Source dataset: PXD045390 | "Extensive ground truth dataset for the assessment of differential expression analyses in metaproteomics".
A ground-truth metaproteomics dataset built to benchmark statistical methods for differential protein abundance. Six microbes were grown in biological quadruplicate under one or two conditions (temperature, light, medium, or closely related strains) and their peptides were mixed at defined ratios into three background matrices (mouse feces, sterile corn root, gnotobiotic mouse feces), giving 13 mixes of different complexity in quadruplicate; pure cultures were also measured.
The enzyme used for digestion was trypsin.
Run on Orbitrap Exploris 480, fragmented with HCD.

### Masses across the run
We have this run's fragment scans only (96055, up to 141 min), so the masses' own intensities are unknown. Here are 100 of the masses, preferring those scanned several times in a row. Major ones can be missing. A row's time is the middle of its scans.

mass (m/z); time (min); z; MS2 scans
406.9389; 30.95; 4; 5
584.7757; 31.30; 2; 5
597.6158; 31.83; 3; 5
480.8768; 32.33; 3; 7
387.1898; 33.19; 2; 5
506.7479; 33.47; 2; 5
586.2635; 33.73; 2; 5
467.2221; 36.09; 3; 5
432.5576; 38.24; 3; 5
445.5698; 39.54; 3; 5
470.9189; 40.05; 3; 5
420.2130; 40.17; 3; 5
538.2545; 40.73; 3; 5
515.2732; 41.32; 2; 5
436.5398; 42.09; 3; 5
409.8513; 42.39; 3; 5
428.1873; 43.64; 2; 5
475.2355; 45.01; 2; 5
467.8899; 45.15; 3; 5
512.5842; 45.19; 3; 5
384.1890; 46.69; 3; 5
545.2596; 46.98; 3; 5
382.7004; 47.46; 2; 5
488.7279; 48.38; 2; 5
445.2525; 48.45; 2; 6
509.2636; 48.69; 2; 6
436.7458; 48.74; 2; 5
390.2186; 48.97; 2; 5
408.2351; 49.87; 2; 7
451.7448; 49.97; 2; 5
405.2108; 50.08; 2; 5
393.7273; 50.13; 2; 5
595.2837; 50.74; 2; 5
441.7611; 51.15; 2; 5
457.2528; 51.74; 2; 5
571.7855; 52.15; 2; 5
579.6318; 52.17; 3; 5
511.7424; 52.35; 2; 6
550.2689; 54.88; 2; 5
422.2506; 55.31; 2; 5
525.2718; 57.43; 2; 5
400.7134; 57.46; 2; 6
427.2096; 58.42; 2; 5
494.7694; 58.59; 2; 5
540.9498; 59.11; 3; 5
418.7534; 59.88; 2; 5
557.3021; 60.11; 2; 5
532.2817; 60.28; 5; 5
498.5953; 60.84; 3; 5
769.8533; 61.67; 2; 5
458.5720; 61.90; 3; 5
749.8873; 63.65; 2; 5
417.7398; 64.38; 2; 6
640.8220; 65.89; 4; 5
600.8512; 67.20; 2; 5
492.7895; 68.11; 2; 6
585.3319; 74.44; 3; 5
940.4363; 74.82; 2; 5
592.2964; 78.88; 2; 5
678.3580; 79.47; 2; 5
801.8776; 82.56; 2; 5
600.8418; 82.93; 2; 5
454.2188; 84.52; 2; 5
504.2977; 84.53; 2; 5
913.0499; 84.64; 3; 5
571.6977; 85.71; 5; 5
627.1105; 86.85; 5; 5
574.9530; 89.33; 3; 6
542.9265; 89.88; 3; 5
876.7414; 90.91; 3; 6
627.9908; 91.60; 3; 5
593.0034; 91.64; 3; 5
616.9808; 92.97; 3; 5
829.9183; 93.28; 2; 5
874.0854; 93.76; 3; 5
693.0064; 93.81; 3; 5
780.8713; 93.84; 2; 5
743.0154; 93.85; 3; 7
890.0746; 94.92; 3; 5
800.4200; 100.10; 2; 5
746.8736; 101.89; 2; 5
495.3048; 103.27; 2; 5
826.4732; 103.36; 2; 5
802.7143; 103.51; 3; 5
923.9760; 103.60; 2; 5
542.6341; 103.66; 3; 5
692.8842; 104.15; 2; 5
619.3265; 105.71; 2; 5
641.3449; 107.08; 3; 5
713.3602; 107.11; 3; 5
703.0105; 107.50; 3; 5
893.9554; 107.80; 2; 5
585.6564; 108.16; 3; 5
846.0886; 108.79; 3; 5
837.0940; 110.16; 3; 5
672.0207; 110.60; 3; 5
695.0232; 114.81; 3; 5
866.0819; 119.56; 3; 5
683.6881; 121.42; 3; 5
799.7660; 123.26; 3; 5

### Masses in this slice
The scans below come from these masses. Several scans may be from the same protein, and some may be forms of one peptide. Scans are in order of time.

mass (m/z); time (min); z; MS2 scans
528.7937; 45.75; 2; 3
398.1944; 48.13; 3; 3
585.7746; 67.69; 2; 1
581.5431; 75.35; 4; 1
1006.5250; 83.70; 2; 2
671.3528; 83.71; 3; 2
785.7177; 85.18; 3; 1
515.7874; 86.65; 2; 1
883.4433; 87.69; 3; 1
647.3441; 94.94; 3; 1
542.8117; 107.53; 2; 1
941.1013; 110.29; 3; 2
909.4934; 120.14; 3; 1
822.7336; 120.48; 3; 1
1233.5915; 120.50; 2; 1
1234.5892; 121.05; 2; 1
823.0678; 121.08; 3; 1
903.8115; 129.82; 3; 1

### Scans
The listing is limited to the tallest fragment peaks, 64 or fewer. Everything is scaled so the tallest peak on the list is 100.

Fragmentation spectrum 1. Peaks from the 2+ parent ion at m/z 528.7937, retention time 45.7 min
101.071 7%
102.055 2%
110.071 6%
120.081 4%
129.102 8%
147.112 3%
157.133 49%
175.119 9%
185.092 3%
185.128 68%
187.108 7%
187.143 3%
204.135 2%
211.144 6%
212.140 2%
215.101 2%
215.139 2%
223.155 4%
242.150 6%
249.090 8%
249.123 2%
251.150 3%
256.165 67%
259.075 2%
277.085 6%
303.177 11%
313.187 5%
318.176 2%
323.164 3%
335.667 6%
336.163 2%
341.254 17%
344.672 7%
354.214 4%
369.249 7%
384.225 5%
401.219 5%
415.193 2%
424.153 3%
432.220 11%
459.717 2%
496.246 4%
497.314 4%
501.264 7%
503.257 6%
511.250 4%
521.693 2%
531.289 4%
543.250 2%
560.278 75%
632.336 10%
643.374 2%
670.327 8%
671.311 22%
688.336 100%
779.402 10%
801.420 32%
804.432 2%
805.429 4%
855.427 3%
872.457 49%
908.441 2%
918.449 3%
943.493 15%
Peaks accounted for: 101.071 -> immonium Q | 102.055 -> immonium E | 157.133 -> a2 | 175.119 -> y1 | 185.128 -> b2 | 242.150 -> internal IQ | 256.165 -> b3 | 303.177 -> y2 | 313.187 -> internal AIQ | 335.667 -> y6-H2O 2+ | 341.254 -> a4 | 344.672 -> y6 2+ | 369.249 -> b4 | 384.225 -> internal AAIQ | 415.193 -> y3-NH3 | 432.220 -> y3 | 503.257 -> y4 | 543.250 -> y5-NH3 | 560.278 -> y5 | 670.327 -> y6-H2O | 671.311 -> y6-NH3 | 688.336 -> y6 | 801.420 -> y7 | 855.427 -> y8-NH3 | 872.457 -> y8 | 943.493 -> y9
Match: LAAIQGAEQR (confidence 99%)
From: Transmembrane TIM family protein (pRL90272, Q1M8H0, Rhizobium johnstonii)
Likely co-fragmented peptide: M[Oxidation]EFTVNNGK, charge 2, m/z 528.24; its peaks: 147.112 -> y1 | 204.135 -> y2 | 277.085 -> b2 | 318.176 -> y3 | 424.153 -> b3 | 531.289 -> y5 | 632.336 -> y6 | 779.402 -> y7 | 908.441 -> y8

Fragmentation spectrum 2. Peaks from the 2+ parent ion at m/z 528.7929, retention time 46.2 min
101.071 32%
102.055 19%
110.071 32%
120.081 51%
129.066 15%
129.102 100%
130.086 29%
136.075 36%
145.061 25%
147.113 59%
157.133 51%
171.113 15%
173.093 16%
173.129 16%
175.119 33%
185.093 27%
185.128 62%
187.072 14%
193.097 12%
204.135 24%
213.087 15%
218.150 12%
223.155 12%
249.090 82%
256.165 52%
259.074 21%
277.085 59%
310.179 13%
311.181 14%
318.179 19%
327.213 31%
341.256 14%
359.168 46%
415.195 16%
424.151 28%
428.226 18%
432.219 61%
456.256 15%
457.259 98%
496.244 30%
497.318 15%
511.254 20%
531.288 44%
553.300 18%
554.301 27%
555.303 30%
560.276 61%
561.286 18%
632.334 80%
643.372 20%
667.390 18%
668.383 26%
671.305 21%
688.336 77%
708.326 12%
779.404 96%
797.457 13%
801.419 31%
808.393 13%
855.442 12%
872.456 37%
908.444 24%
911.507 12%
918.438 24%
Same precursor as scan 1. The peaks in common include scan 1's b2, b3, y1, y3, y5, y6, y7 and y8.
Peaks accounted for: 101.071 -> immonium Q | 102.055 -> immonium E | 157.133 -> a2 | 175.119 -> y1 | 185.128 -> b2 | 256.165 -> b3 | 415.195 -> y3-NH3 | 432.219 -> y3 | 560.276 -> y5 | 671.305 -> y6-NH3 | 688.336 -> y6 | 801.419 -> y7 | 872.456 -> y8
Match: LAAIQGAEQR (confidence 99%)
From: Transmembrane TIM family protein (pRL90272, Q1M8H0, Rhizobium johnstonii)
Likely co-fragmented peptide: M[Oxidation]EFTVNNGK, charge 2, m/z 528.25; its peaks: 147.113 -> y1 | 204.135 -> y2 | 277.085 -> b2 | 318.179 -> y3 | 424.151 -> b3 | 531.288 -> y5 | 632.334 -> y6 | 779.404 -> y7 | 908.444 -> y8

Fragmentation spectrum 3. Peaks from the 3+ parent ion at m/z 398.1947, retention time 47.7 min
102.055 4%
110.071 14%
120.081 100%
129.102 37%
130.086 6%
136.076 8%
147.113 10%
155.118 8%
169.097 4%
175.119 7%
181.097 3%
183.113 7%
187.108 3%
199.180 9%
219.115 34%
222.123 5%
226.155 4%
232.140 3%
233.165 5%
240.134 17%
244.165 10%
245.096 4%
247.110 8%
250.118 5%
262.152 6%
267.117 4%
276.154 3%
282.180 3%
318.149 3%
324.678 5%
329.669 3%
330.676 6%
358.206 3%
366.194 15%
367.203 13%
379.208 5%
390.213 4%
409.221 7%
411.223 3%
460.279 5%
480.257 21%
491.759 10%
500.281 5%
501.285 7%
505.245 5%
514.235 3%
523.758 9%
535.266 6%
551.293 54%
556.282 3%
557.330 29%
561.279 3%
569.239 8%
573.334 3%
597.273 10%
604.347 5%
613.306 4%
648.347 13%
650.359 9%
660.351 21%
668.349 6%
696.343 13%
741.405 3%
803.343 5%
Peaks accounted for: 136.076 -> immonium Y | 175.119 -> y1 | 262.152 -> y2 | 330.676 -> y7 2+ | 390.213 -> y3 | 523.758 -> y11-H2O 2+ | 561.279 -> y6 | 660.351 -> y7
Match: QPSYGVGGGQSR (confidence 45%)
From: a variant or close relative of Transmembrane TIM family protein (pRL90272, Q1M8H0, Rhizobium johnstonii), if the peptide is right

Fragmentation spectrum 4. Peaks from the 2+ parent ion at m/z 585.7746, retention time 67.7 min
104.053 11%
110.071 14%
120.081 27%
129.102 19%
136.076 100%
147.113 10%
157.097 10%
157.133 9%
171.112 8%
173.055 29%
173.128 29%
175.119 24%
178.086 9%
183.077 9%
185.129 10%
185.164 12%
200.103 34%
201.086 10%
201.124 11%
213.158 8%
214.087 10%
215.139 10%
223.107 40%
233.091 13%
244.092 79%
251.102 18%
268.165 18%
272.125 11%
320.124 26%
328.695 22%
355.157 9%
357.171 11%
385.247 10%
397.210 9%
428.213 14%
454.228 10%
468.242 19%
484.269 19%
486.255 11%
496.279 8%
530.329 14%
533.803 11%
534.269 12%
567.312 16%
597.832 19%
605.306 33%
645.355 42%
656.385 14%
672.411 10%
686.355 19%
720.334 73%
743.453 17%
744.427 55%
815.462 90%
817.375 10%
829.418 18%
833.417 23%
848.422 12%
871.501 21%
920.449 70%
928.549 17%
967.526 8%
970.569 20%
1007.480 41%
Peaks accounted for: 104.053 -> immonium M | 136.076 -> immonium Y | 175.119 -> y1 | 223.107 -> a2 | 233.091 -> b2-H2O | 251.102 -> b2 | 320.124 -> b3-H2O | 534.269 -> y4 | 605.306 -> y5 | 720.334 -> y6 | 833.417 -> y7 | 920.449 -> y8 | 1007.480 -> y9
Match: YSSIDAMVER (confidence 99%)
From: Transmembrane TIM family protein (pRL90272, Q1M8H0, Rhizobium johnstonii)

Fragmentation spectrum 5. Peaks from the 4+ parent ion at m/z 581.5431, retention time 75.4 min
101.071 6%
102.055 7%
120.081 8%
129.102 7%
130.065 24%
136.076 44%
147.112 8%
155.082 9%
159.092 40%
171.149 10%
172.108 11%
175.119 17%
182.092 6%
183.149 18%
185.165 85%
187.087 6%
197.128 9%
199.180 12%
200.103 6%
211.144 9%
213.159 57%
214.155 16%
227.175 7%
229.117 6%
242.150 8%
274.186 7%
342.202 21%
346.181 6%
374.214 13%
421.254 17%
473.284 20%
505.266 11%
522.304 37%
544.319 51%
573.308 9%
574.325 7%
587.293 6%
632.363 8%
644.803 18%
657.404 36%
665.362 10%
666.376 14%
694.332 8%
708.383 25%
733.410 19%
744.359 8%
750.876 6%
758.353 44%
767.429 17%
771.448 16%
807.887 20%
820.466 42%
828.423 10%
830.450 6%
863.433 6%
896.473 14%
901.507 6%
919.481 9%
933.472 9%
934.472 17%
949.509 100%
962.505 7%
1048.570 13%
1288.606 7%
Peaks accounted for: 102.055 -> immonium E | 120.081 -> immonium F | 159.092 -> immonium W | 171.149 -> a2 | 175.119 -> y1 | 274.186 -> y2 | 346.181 -> y5-NH3 2+ | 421.254 -> y3 | 522.304 -> y4 | 708.383 -> y5 | 758.353 -> b14 2+ | 807.887 -> b15 2+
Match: VVSGDDRRPSESTEVWTFVR as its M+1 isotope (confidence 90%)
From: Transmembrane TIM family protein (pRL90272, Q1M8H0, Rhizobium johnstonii)

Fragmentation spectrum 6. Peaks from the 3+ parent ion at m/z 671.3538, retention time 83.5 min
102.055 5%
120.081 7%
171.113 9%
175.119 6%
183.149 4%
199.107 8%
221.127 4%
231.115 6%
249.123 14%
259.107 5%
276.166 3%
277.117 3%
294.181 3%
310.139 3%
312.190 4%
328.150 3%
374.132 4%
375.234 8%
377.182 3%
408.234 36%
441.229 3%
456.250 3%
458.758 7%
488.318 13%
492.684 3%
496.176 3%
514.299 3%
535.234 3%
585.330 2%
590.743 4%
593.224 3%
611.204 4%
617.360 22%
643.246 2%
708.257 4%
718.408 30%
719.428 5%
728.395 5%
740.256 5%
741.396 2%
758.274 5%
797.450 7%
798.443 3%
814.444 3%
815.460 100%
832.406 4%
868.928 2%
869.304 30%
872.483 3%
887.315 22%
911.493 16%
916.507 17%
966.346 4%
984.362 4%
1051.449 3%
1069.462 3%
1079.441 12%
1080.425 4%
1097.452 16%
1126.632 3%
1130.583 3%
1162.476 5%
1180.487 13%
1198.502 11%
Peaks accounted for: 102.055 -> immonium E | 120.081 -> immonium F | 175.119 -> y1 | 221.127 -> a2 | 231.115 -> b2-H2O | 249.123 -> b2 | 377.182 -> b3 | 456.250 -> y9 2+ | 514.299 -> y4 | 585.330 -> y5 | 741.396 -> b7 | 814.444 -> y8 | 911.493 -> y9
Match: TFQAPPVTSTAPGATAPIER (confidence 80%)

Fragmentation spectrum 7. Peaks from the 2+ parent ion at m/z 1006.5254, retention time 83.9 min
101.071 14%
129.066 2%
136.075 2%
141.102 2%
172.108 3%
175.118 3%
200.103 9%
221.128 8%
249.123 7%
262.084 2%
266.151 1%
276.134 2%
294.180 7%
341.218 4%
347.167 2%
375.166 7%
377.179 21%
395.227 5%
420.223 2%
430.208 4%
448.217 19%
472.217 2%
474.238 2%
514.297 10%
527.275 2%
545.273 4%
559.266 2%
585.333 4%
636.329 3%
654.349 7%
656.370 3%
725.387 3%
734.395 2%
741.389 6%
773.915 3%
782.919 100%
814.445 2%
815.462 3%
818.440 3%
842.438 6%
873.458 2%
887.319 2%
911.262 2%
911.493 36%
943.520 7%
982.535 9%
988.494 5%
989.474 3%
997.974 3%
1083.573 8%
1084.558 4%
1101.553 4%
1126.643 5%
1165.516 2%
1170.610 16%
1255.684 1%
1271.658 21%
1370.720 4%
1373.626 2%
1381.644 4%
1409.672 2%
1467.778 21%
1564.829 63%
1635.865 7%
Peaks accounted for: 101.071 -> immonium Q | 172.108 -> internal QA-CO | 175.118 -> y1 | 200.103 -> internal QA | 221.128 -> a2 | 249.123 -> b2 | 266.151 -> internal APP | 276.134 -> internal FQ | 294.180 -> internal PPV | 377.179 -> b3 | 395.227 -> internal PPVT | 420.223 -> a4 | 430.208 -> b4-H2O | 448.217 -> b4 | 514.297 -> y4 | 545.273 -> b5 | 585.333 -> y5 | 636.329 -> y13 2+ | 656.370 -> y6 | 725.387 -> y15-H2O 2+ | 734.395 -> y15 2+ | 741.389 -> b7 | 773.915 -> y16-H2O 2+ | 782.919 -> y16 2+ | 814.445 -> y8 | 818.440 -> y17 2+ | 842.438 -> b8 | 873.458 -> y18-H2O 2+ | 911.493 -> y9 | 982.535 -> y10 | 1083.573 -> y11 | 1101.553 -> b11 | 1170.610 -> y12 | 1271.658 -> y13 | 1370.720 -> y14 | 1467.778 -> y15 | 1564.829 -> y16 | 1635.865 -> y17
Match: TFQAPPVTSTAPGTAAPIER (confidence 98%)
From: Transmembrane TIM family protein (pRL90272, Q1M8H0, Rhizobium johnstonii)

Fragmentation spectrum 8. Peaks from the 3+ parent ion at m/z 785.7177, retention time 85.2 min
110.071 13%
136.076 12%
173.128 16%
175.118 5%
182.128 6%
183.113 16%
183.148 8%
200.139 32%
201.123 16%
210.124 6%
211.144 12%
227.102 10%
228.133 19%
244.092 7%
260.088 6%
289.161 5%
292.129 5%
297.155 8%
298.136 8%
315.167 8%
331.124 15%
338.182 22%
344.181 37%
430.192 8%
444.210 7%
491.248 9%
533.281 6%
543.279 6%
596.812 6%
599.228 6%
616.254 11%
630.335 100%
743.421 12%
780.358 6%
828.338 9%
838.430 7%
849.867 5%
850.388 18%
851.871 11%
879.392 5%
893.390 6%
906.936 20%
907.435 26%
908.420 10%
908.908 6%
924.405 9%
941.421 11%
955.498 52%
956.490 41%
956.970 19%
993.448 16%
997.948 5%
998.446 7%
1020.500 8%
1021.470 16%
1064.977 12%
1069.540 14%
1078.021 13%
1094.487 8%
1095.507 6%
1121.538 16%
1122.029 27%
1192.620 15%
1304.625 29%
Peaks accounted for: 110.071 -> immonium H | 136.076 -> immonium Y | 173.128 -> a2 | 175.118 -> y1 | 183.113 -> b2-H2O | 201.123 -> b2 | 228.133 -> internal GAV | 244.092 -> internal DGA | 260.088 -> internal SDG | 298.136 -> b3-H2O | 331.124 -> internal SDGA | 338.182 -> y2 | 444.210 -> b5 | 543.279 -> b6 | 850.388 -> y14 2+ | 906.936 -> y15 2+ | 907.435 -> y15 2+ M+1 | 993.448 -> y7 | 1020.500 -> y18 2+ | 1078.021 -> y19 2+ | 1094.487 -> y8 | 1121.538 -> y20 2+ | 1304.625 -> y10
Match: ISDGAVISGNHPITPQEWDYR (confidence 99%)
From: Amidohydrolase (RL4062, Q1MBY0, Rhizobium johnstonii)
Likely co-fragmented peptide: IDGSENPDIPPFGGR, charge 2, m/z 785.88; its peaks: 289.161 -> y3 | 533.281 -> y5 | 616.254 -> b6 | 630.335 -> y6 | 743.421 -> y7 | 828.338 -> b8 | 941.421 -> b9 | 955.498 -> y9 | 1069.540 -> y10

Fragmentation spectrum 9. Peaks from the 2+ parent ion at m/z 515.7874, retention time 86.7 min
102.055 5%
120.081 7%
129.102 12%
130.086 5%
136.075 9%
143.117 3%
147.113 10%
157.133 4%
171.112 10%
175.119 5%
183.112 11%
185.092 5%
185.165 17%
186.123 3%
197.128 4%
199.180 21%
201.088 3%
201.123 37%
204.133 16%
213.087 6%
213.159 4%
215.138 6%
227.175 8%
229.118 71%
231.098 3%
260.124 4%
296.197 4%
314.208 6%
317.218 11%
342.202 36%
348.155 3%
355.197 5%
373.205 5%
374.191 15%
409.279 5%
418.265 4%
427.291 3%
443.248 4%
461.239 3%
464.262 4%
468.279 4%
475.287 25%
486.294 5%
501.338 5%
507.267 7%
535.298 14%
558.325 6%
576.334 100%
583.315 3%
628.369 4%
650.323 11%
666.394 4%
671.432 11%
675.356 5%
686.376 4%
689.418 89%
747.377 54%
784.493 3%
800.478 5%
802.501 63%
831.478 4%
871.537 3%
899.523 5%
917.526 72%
Peaks accounted for: 120.081 -> immonium F | 143.117 -> a2 | 171.112 -> b2 | 175.119 -> y1 | 374.191 -> y7 2+ | 464.262 -> y4 | 507.267 -> precursor-NH3 2+ | 535.298 -> y5 | 650.323 -> y6 | 747.377 -> y7
Match: LGLPDAAFAR (confidence 90%)
From: Amidohydrolase (RL4062, Q1MBY0, Rhizobium johnstonii)
Likely co-fragmented peptide: IDIITGTLGK, charge 2, m/z 515.81; its peaks: 147.113 -> y1 | 204.133 -> y2 | 229.118 -> b2 | 317.218 -> y3 | 342.202 -> b3 | 418.265 -> y4 | 475.287 -> y5 | 576.334 -> y6 | 689.418 -> y7 | 802.501 -> y8 | 917.526 -> y9

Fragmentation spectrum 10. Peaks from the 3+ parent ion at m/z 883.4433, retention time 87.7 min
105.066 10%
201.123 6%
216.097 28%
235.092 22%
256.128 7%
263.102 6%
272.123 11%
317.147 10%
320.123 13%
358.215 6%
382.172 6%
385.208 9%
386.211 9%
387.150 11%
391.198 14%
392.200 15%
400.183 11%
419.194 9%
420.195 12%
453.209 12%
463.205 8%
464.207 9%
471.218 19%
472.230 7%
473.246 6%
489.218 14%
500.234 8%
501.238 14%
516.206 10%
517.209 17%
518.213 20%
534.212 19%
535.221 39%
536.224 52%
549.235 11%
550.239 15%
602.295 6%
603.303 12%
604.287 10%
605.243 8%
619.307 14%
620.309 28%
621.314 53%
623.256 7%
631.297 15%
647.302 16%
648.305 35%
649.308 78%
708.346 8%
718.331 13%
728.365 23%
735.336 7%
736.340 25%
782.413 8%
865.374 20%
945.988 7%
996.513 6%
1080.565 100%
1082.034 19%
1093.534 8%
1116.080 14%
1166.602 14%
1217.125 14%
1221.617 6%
Peaks accounted for: 216.097 -> b2 | 317.147 -> b3 | 400.183 -> b4-H2O | 471.218 -> b5-H2O | 782.413 -> y15 2+ | 945.988 -> y18 2+ | 996.513 -> y19 2+ | 1080.565 -> y21 2+ | 1116.080 -> y22 2+ | 1166.602 -> y23 2+ | 1217.125 -> y24 2+
Match: SQTTAPATAQQPLGAQRPGFFGGFGR (confidence 90%)
From: Transmembrane TIM family protein (pRL90272, Q1M8H0, Rhizobium johnstonii)

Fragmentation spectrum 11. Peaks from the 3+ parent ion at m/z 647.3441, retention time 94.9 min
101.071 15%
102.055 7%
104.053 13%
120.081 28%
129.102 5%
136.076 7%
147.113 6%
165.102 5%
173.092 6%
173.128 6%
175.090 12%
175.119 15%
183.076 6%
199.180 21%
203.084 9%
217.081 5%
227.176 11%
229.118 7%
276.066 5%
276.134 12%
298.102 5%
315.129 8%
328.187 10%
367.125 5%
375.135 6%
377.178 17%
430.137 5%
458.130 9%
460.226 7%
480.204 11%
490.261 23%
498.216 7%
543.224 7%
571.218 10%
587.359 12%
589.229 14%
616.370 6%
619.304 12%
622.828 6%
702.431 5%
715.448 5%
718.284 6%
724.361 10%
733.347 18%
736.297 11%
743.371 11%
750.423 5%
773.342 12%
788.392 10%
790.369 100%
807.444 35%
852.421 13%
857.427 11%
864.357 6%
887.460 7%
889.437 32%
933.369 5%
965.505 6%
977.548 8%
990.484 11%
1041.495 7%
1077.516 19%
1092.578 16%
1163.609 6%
Peaks accounted for: 102.055 -> immonium E | 104.053 -> immonium M | 129.102 -> y1-H2O | 147.113 -> y1 | 199.180 -> a2 | 227.176 -> b2 | 587.359 -> y5-H2O | 743.371 -> y13 2+ | 857.427 -> y15 2+
Match: LLIDPNRGEDDPTLIMK (confidence 70%)
From: Amidohydrolase (RL4062, Q1MBY0, Rhizobium johnstonii), if the peptide is right
Likely co-fragmented peptide: EADC[Carbamidomethyl]IFQSTVGNELSDR, charge 3, m/z 647.63; its peaks: 175.119 -> y1 | 377.178 -> y3 | 490.261 -> y4 | 589.229 -> b5 | 619.304 -> y5 | 733.347 -> y6 | 736.297 -> b6 | 790.369 -> y7 | 864.357 -> b7 | 889.437 -> y8 | 990.484 -> y9 | 1077.516 -> y10

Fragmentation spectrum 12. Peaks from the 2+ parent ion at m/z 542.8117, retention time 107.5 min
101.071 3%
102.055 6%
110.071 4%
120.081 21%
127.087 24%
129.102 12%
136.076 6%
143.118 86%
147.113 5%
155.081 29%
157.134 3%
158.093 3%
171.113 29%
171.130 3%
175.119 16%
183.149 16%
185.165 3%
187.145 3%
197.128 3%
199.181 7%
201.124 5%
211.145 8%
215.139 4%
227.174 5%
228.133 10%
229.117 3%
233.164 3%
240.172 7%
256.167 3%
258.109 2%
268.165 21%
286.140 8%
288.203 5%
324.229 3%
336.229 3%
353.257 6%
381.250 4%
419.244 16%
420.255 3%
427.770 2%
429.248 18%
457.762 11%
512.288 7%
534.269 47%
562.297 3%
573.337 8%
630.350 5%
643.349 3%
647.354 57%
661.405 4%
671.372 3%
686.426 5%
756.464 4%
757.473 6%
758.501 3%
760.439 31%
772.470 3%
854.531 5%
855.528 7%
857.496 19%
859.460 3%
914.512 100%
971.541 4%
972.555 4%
Peaks accounted for: 127.087 -> internal GP-CO | 143.118 -> a2 | 155.081 -> internal GP | 158.093 -> y1-NH3 | 171.113 -> b2 | 175.119 -> y1 | 183.149 -> internal PL-CO | 199.181 -> internal LL-CO | 201.124 -> internal LD-CO | 211.145 -> internal PL | 227.174 -> internal LL | 228.133 -> b3 | 229.117 -> internal LD | 268.165 -> internal GPL | 288.203 -> y2 | 324.229 -> internal PLL | 381.250 -> internal GPLL | 419.244 -> y3 | 429.248 -> y7 2+ | 457.762 -> y8 2+ | 534.269 -> y4 | 647.354 -> y5 | 760.439 -> y6 | 857.496 -> y7 | 914.512 -> y8
Match: AVGPLLDMLR (confidence 99%)
From: Amidohydrolase (RL4062, Q1MBY0, Rhizobium johnstonii)

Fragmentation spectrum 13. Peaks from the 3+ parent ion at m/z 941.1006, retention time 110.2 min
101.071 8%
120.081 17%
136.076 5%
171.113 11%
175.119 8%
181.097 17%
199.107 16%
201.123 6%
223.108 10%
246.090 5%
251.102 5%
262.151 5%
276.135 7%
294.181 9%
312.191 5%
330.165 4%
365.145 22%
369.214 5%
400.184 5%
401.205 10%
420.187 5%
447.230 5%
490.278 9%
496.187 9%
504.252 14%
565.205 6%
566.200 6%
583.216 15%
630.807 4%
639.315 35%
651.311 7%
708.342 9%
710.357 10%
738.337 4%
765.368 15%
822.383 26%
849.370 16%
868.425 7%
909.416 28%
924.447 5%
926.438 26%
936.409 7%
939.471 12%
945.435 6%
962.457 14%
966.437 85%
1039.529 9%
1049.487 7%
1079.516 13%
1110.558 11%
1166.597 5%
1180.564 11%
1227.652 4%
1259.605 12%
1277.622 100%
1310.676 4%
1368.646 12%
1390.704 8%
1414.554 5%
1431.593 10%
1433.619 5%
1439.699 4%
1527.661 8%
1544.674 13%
Peaks accounted for: 101.071 -> immonium Q | 120.081 -> immonium F | 136.076 -> immonium Y | 171.113 -> internal IG | 175.119 -> y1 | 181.097 -> internal PT-H2O | 199.107 -> internal PT | 223.108 -> a2 | 246.090 -> internal NM | 251.102 -> b2 | 262.151 -> y2 | 276.135 -> internal FQ | 294.181 -> internal IPT-H2O | 312.191 -> internal IPT | 365.145 -> b3 | 369.214 -> internal PTIG | 400.184 -> internal PTSN | 447.230 -> y4 | 496.187 -> b4 | 504.252 -> y5 | 565.205 -> b5-H2O | 583.216 -> b5 | 630.807 -> y14-NH3 2+ | 639.315 -> y14 2+ | 708.342 -> y7 | 765.368 -> y8 | 822.383 -> y9 | 868.425 -> y18-NH3 2+ | 909.416 -> y10 | 966.437 -> y11 | 1079.516 -> y12 | 1180.564 -> y13 | 1259.605 -> y14-H2O | 1277.622 -> y14 | 1390.704 -> y15 | 1414.554 -> b13-NH3 | 1431.593 -> b13 | 1544.674 -> b14
Match: SYNMSPTSNSSFQIPTIGSGGGFGGQSR (confidence 99%)
From: Transmembrane TIM family protein (pRL90272, Q1M8H0, Rhizobium johnstonii)

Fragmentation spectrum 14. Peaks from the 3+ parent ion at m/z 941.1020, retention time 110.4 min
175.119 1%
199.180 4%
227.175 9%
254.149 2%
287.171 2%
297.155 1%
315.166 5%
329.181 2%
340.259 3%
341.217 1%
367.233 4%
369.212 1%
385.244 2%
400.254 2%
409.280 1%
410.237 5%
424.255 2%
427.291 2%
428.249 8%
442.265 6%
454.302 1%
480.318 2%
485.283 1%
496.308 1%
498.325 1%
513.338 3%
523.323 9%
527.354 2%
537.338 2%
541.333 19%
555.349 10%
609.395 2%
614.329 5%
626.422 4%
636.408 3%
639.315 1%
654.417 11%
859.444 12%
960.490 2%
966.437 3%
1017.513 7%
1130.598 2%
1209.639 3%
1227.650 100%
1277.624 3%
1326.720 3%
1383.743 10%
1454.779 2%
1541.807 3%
Peaks accounted for: 175.119 -> y1 | 639.315 -> y14 2+ | 966.437 -> y11 | 1277.624 -> y14
Match: SYNMSPTSNSSFQIPTIGSGGGFGGQSR (confidence 50%); QGGRGGASDGTAGGGSFGGGRGGGAQGGFGGPGR (confidence 10%)
From: Transmembrane TIM family protein (pRL90272, Q1M8H0, Rhizobium johnstonii), if the peptide is right
Likely co-fragmented peptide: IIISAGVPLGTPGATNMIR, charge 2, m/z 941.04; its peaks: 227.175 -> b2 | 340.259 -> b3 | 427.291 -> b4 | 498.325 -> b5 | 555.349 -> b6 | 654.417 -> b7 | 859.444 -> y8 | 960.490 -> y9 | 1017.513 -> y10 | 1130.598 -> y11 | 1227.650 -> y12 | 1326.720 -> y13 | 1383.743 -> y14 | 1454.779 -> y15 | 1541.807 -> y16

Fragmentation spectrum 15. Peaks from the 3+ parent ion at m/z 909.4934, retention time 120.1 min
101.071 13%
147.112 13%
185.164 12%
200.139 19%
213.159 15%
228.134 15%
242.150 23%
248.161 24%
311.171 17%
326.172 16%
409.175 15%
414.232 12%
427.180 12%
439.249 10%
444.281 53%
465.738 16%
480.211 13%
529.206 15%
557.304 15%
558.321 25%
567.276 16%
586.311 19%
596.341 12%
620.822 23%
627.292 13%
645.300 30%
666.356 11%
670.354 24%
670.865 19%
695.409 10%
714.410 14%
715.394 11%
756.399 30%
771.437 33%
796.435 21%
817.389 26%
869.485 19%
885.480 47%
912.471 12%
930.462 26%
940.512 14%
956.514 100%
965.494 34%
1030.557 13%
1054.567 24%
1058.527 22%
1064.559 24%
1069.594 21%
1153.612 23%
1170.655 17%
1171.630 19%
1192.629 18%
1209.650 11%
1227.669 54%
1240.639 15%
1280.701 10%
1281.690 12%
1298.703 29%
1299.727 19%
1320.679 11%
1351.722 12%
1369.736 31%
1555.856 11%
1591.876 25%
Peaks accounted for: 101.071 -> a1 | 147.112 -> y1 | 242.150 -> internal LQ | 248.161 -> y2 | 311.171 -> internal VNP | 414.232 -> internal TALQ | 444.281 -> y4 | 529.206 -> b5-NH3 | 558.321 -> y5 | 627.292 -> b6-H2O | 645.300 -> b6 | 714.410 -> y7 | 771.437 -> y8 | 817.389 -> b8 | 885.480 -> y9 | 912.471 -> b9-H2O | 930.462 -> b9 | 956.514 -> y10 | 1058.527 -> b10 | 1069.594 -> y11 | 1153.612 -> b11-H2O | 1170.655 -> y12 | 1171.630 -> b11 | 1209.650 -> y13-H2O | 1227.669 -> y13 | 1240.639 -> b12-H2O | 1280.701 -> y14-H2O | 1281.690 -> y14-NH3 | 1298.703 -> y14 | 1351.722 -> y15-H2O | 1369.736 -> y15 | 1555.856 -> y17
Match: QC[Carbamidomethyl]SLGVTALQLSVAAGTIANGGVNPVTK (confidence 99%)
From: Glutaminase (glsA, Q8A4M8, Bacteroides thetaiotaomicron)
Likely co-fragmented peptide: QVPLDLVNAIGAAPDIGR, charge 2, m/z 910.01; its peaks: 228.134 -> b2 | 557.304 -> y5 | 756.399 -> y8 | 869.485 -> y9 | 940.512 -> y10 | 1054.567 -> y11 | 1591.876 -> y16

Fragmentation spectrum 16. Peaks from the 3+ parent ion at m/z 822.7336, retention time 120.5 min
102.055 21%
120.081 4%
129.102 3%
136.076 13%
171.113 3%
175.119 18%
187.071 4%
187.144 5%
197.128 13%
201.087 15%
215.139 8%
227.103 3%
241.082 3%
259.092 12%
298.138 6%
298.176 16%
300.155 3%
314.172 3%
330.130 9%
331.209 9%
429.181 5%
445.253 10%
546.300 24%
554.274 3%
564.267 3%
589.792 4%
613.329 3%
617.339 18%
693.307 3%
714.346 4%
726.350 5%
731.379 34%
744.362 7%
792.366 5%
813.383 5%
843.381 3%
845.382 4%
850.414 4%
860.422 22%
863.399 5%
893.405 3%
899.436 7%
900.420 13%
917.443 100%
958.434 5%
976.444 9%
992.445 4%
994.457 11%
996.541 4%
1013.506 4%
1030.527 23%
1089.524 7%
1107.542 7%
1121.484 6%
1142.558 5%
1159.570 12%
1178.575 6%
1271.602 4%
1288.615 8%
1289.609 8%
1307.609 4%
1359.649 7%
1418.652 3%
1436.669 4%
Peaks accounted for: 102.055 -> immonium E | 136.076 -> immonium Y | 171.113 -> internal LG | 175.119 -> y1 | 187.071 -> internal GE | 187.144 -> a2 | 197.128 -> b2-H2O | 201.087 -> internal EA | 215.139 -> b2 | 227.103 -> internal PE | 241.082 -> internal EE-H2O | 259.092 -> internal EE | 298.138 -> internal PEA | 298.176 -> b3-H2O | 300.155 -> internal TTP | 314.172 -> internal LAE | 330.130 -> internal AEE | 331.209 -> y3 | 429.181 -> internal PEAM | 445.253 -> y4 | 546.300 -> y5 | 617.339 -> y6 | 714.346 -> y7-NH3 | 726.350 -> b7-H2O | 731.379 -> y7 | 744.362 -> b7 | 813.383 -> b8-H2O | 860.422 -> y8 | 899.436 -> y9-H2O | 900.420 -> y9-NH3 | 917.443 -> y9 | 976.444 -> b9-H2O | 994.457 -> b9 | 1013.506 -> y10-NH3 | 1030.527 -> y10 | 1089.524 -> b10-H2O | 1107.542 -> b10 | 1159.570 -> y11 | 1178.575 -> b11 | 1288.615 -> y12 | 1289.609 -> b12-H2O | 1307.609 -> b12 | 1359.649 -> y13 | 1418.652 -> b13-H2O | 1436.669 -> b13
Match: LTTPEAMSYLAEELGENATNGVR (confidence 99%)
From: Transmembrane TIM family protein (pRL90272, Q1M8H0, Rhizobium johnstonii)

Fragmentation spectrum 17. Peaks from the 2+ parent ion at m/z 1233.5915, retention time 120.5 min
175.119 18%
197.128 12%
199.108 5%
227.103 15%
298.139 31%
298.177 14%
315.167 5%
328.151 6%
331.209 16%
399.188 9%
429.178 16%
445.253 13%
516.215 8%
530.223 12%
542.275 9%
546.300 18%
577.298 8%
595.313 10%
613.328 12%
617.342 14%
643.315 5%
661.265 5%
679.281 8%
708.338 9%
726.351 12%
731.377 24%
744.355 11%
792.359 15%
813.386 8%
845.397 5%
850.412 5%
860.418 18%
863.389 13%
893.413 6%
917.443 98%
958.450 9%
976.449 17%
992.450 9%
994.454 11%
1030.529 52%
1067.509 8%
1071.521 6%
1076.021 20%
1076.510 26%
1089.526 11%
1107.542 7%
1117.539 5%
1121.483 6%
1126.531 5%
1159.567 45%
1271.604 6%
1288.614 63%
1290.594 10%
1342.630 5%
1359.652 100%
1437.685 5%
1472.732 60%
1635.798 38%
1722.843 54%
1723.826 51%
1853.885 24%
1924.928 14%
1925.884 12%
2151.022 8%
Same neutral mass as scan 16, at another charge and at about the same time. The peaks in common include scan 16's y6, y7, y8, y9, y10, y11, y12 and y13.
Peaks accounted for: 175.119 -> y1 | 197.128 -> b2-H2O | 199.108 -> internal TP | 227.103 -> internal PE | 298.139 -> internal PEA | 298.177 -> b3-H2O | 328.151 -> internal TPE | 331.209 -> y3 | 399.188 -> internal TPEA | 429.178 -> internal PEAM | 445.253 -> y4 | 516.215 -> internal PEAMS | 542.275 -> b5 | 546.300 -> y5 | 595.313 -> b6-H2O | 613.328 -> b6 | 617.342 -> y6 | 726.351 -> b7-H2O | 731.377 -> y7 | 744.355 -> b7 | 813.386 -> b8-H2O | 860.418 -> y8 | 917.443 -> y9 | 976.449 -> b9-H2O | 994.454 -> b9 | 1030.529 -> y10 | 1067.509 -> y20-NH3 2+ | 1076.021 -> y20 2+ | 1089.526 -> b10-H2O | 1107.542 -> b10 | 1117.539 -> y21-H2O 2+ | 1126.531 -> y21 2+ | 1159.567 -> y11 | 1271.604 -> y12-NH3 | 1288.614 -> y12 | 1342.630 -> y13-NH3 | 1359.652 -> y13 | 1472.732 -> y14 | 1635.798 -> y15 | 1722.843 -> y16 | 1853.885 -> y17 | 1924.928 -> y18 | 2151.022 -> y20
Match: LTTPEAMSYLAEELGENATNGVR (confidence 99%)
From: Transmembrane TIM family protein (pRL90272, Q1M8H0, Rhizobium johnstonii)

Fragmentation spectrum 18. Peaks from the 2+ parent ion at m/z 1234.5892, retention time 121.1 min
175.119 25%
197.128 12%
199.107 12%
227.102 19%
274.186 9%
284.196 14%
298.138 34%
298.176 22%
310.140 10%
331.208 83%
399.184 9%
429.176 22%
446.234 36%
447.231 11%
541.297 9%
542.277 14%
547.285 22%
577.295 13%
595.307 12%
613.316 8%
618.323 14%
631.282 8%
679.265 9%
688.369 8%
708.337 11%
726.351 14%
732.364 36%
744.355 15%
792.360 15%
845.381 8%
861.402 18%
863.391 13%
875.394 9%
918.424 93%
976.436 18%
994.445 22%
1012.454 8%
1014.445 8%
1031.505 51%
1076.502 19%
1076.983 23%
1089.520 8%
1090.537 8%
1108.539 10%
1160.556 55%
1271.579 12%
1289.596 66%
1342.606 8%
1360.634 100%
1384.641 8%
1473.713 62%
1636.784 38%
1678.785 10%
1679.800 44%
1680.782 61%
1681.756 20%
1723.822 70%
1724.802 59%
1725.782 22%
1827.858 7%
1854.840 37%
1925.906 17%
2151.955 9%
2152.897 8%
Peaks accounted for: 175.119 -> y1 | 197.128 -> b2-H2O | 199.107 -> internal TP | 227.102 -> internal PE | 274.186 -> y2 | 298.138 -> internal PEA | 298.176 -> b3-H2O | 331.208 -> y3 | 399.184 -> internal TPEA | 429.176 -> internal PEAM | 446.234 -> y4 | 542.277 -> b5 | 547.285 -> y5 | 595.307 -> b6-H2O | 613.316 -> b6 | 618.323 -> y6 | 726.351 -> b7-H2O | 732.364 -> y7 | 744.355 -> b7 | 861.402 -> y8 | 918.424 -> y9 | 976.436 -> b9-H2O | 994.445 -> b9 | 1031.505 -> y10 | 1076.502 -> y20 2+ | 1089.520 -> b10-H2O | 1160.556 -> y11 | 1271.579 -> y12-H2O | 1289.596 -> y12 | 1342.606 -> y13-H2O | 1360.634 -> y13 | 1473.713 -> y14 | 1636.784 -> y15 | 1723.822 -> y16 | 1854.840 -> y17 | 1925.906 -> y18 | 2151.955 -> y20
Match: LTTPEAMSYLAEELGENATN[Deamidated]GVR as its M+1 isotope (confidence 90%)
From: Transmembrane TIM family protein (pRL90272, Q1M8H0, Rhizobium johnstonii)

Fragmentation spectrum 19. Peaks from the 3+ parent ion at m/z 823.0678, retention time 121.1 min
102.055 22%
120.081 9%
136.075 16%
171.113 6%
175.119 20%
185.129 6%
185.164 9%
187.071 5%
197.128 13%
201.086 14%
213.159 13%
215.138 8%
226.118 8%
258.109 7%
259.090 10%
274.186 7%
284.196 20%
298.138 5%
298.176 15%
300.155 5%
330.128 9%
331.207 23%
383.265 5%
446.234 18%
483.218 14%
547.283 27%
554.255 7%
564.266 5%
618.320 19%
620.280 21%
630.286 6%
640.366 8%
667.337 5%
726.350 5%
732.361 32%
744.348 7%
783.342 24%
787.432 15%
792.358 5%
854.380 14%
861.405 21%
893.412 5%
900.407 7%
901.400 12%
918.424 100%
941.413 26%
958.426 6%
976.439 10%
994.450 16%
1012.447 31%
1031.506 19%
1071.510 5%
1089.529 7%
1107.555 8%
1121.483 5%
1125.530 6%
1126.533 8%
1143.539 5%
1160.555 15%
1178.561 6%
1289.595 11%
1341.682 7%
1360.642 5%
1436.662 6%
Compared with scan 16, this peptide measures about 1.00 Da heavier. Recurring here: scan 16's b2, b7, b9, b11, b13, y1 and y3. Moved by the same mass: scan 16's y8 to 861.405, y9 to 918.424, y11 to 1160.555, y12 to 1289.595, y13 to 1360.642.
Peaks accounted for: 102.055 -> immonium E | 136.075 -> immonium Y | 171.113 -> internal LG | 175.119 -> y1 | 185.129 -> internal LA | 187.071 -> internal GE | 197.128 -> b2-H2O | 201.086 -> internal EA | 215.138 -> b2 | 259.090 -> internal EE | 274.186 -> y2 | 298.138 -> internal PEA | 298.176 -> b3-H2O | 300.155 -> internal TTP | 330.128 -> internal AEE | 331.207 -> y3 | 446.234 -> y4 | 547.283 -> y5 | 618.320 -> y6 | 726.350 -> b7-H2O | 732.361 -> y7 | 744.348 -> b7 | 861.405 -> y8 | 900.407 -> y9-H2O | 901.400 -> y9-NH3 | 918.424 -> y9 | 976.439 -> b9-H2O | 994.450 -> b9 | 1031.506 -> y10 | 1089.529 -> b10-H2O | 1160.555 -> y11 | 1178.561 -> b11 | 1289.595 -> y12 | 1360.642 -> y13 | 1436.662 -> b13
Match: LTTPEAMSYLAEELGENATN[Deamidated]GVR (confidence 90%)
From: Transmembrane TIM family protein (pRL90272, Q1M8H0, Rhizobium johnstonii)

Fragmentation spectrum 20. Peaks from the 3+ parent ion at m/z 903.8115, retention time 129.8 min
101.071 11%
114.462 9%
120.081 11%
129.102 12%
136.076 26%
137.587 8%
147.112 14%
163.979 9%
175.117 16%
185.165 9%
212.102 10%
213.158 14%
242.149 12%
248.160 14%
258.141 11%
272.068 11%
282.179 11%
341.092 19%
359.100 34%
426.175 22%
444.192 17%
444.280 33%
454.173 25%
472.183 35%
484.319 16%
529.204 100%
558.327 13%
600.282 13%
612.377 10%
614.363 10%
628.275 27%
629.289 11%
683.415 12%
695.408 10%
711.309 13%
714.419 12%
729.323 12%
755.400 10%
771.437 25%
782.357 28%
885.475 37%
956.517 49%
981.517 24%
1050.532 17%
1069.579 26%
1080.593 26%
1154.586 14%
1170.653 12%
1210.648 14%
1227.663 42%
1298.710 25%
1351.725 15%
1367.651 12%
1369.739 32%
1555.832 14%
Compared with scan 15, this peptide measures about 17.05 Da lighter. Shared peaks include that scan's y9, y10, y11, y12, y13, y14, y15 and y17. Shifted by that mass: scan 15's b11 to 1154.586.
Peaks accounted for: 101.071 -> immonium Q | 129.102 -> y1-H2O | 147.112 -> y1 | 212.102 -> internal NP | 242.149 -> internal LQ | 248.160 -> y2 | 272.068 -> b2 | 341.092 -> b3-H2O | 359.100 -> b3 | 444.192 -> a4 | 444.280 -> y4 | 454.173 -> b4-H2O | 472.183 -> b4 | 529.204 -> b5 | 558.327 -> y5 | 600.282 -> a6 | 628.275 -> b6 | 711.309 -> b7-H2O | 714.419 -> y7 | 729.323 -> b7 | 771.437 -> y8 | 782.357 -> b8-H2O | 885.475 -> y9 | 956.517 -> y10 | 1069.579 -> y11 | 1154.586 -> b11 | 1170.653 -> y12 | 1210.648 -> y13-NH3 | 1227.663 -> y13 | 1298.710 -> y14 | 1351.725 -> y15-H2O | 1369.739 -> y15 | 1555.832 -> y17
Match: [Gln->pyro-Glu]-QC[Carbamidomethyl]SLGVTALQLSVAAGTIANGGVNPVTK (confidence 99%)
From: Glutaminase (glsA, Q8A4M8, Bacteroides thetaiotaomicron)

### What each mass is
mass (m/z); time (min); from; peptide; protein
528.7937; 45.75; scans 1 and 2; LAAIQGAEQR; Transmembrane TIM family protein (Q1M8H0)
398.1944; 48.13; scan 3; QPSYGVGGGQSR (only a guess); a variant or close relative of Transmembrane TIM family protein (Q1M8H0), if the peptide is right
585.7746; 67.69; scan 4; YSSIDAMVER; Transmembrane TIM family protein (Q1M8H0)
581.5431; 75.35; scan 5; VVSGDDRRPSESTEVWTFVR as its M+1 isotope; Transmembrane TIM family protein (Q1M8H0)
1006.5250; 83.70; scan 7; TFQAPPVTSTAPGTAAPIER; Transmembrane TIM family protein (Q1M8H0)
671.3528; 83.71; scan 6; TFQAPPVTSTAPGATAPIER (uncertain); -
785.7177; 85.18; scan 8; ISDGAVISGNHPITPQEWDYR; Amidohydrolase (Q1MBY0)
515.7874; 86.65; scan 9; LGLPDAAFAR; Amidohydrolase (Q1MBY0)
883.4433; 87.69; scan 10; SQTTAPATAQQPLGAQRPGFFGGFGR; Transmembrane TIM family protein (Q1M8H0)
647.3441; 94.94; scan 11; LLIDPNRGEDDPTLIMK (uncertain); Amidohydrolase (Q1MBY0), if the peptide is right
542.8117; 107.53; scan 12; AVGPLLDMLR; Amidohydrolase (Q1MBY0)
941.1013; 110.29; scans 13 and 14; SYNMSPTSNSSFQIPTIGSGGGFGGQSR; Transmembrane TIM family protein (Q1M8H0)
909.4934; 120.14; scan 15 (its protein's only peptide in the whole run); QC[Carbamidomethyl]SLGVTALQLSVAAGTIANGGVNPVTK; glsA (rests on one peptide)
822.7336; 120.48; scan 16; LTTPEAMSYLAEELGENATNGVR; Transmembrane TIM family protein (Q1M8H0)
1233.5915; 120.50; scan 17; LTTPEAMSYLAEELGENATNGVR; Transmembrane TIM family protein (Q1M8H0)
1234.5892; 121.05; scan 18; LTTPEAMSYLAEELGENATN[Deamidated]GVR as its M+1 isotope; Transmembrane TIM family protein (Q1M8H0)
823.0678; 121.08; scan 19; LTTPEAMSYLAEELGENATN[Deamidated]GVR; Transmembrane TIM family protein (Q1M8H0)
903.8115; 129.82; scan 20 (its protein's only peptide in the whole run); [Gln->pyro-Glu]-QC[Carbamidomethyl]SLGVTALQLSVAAGTIANGGVNPVTK; glsA (rests on one peptide)

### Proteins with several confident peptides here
- Scans 1, 2, 4, 5, 7, 10, 13, 16, 17, 18 and 19: 7 peptides of Transmembrane TIM family protein (pRL90272, Q1M8H0, Rhizobium johnstonii). These scans cover residues 46-65, 71-96, 159-186, 226-248, 279-288, 293-312 and 320-329 of its 331 residues. Scans 3 and 14 may belong here too.
- Scans 8, 9 and 12: 3 peptides of Amidohydrolase (RL4062, Q1MBY0, Rhizobium johnstonii). These scans cover residues 36-45, 93-113 and 171-180 of its 262 residues. Scan 11 may belong here too.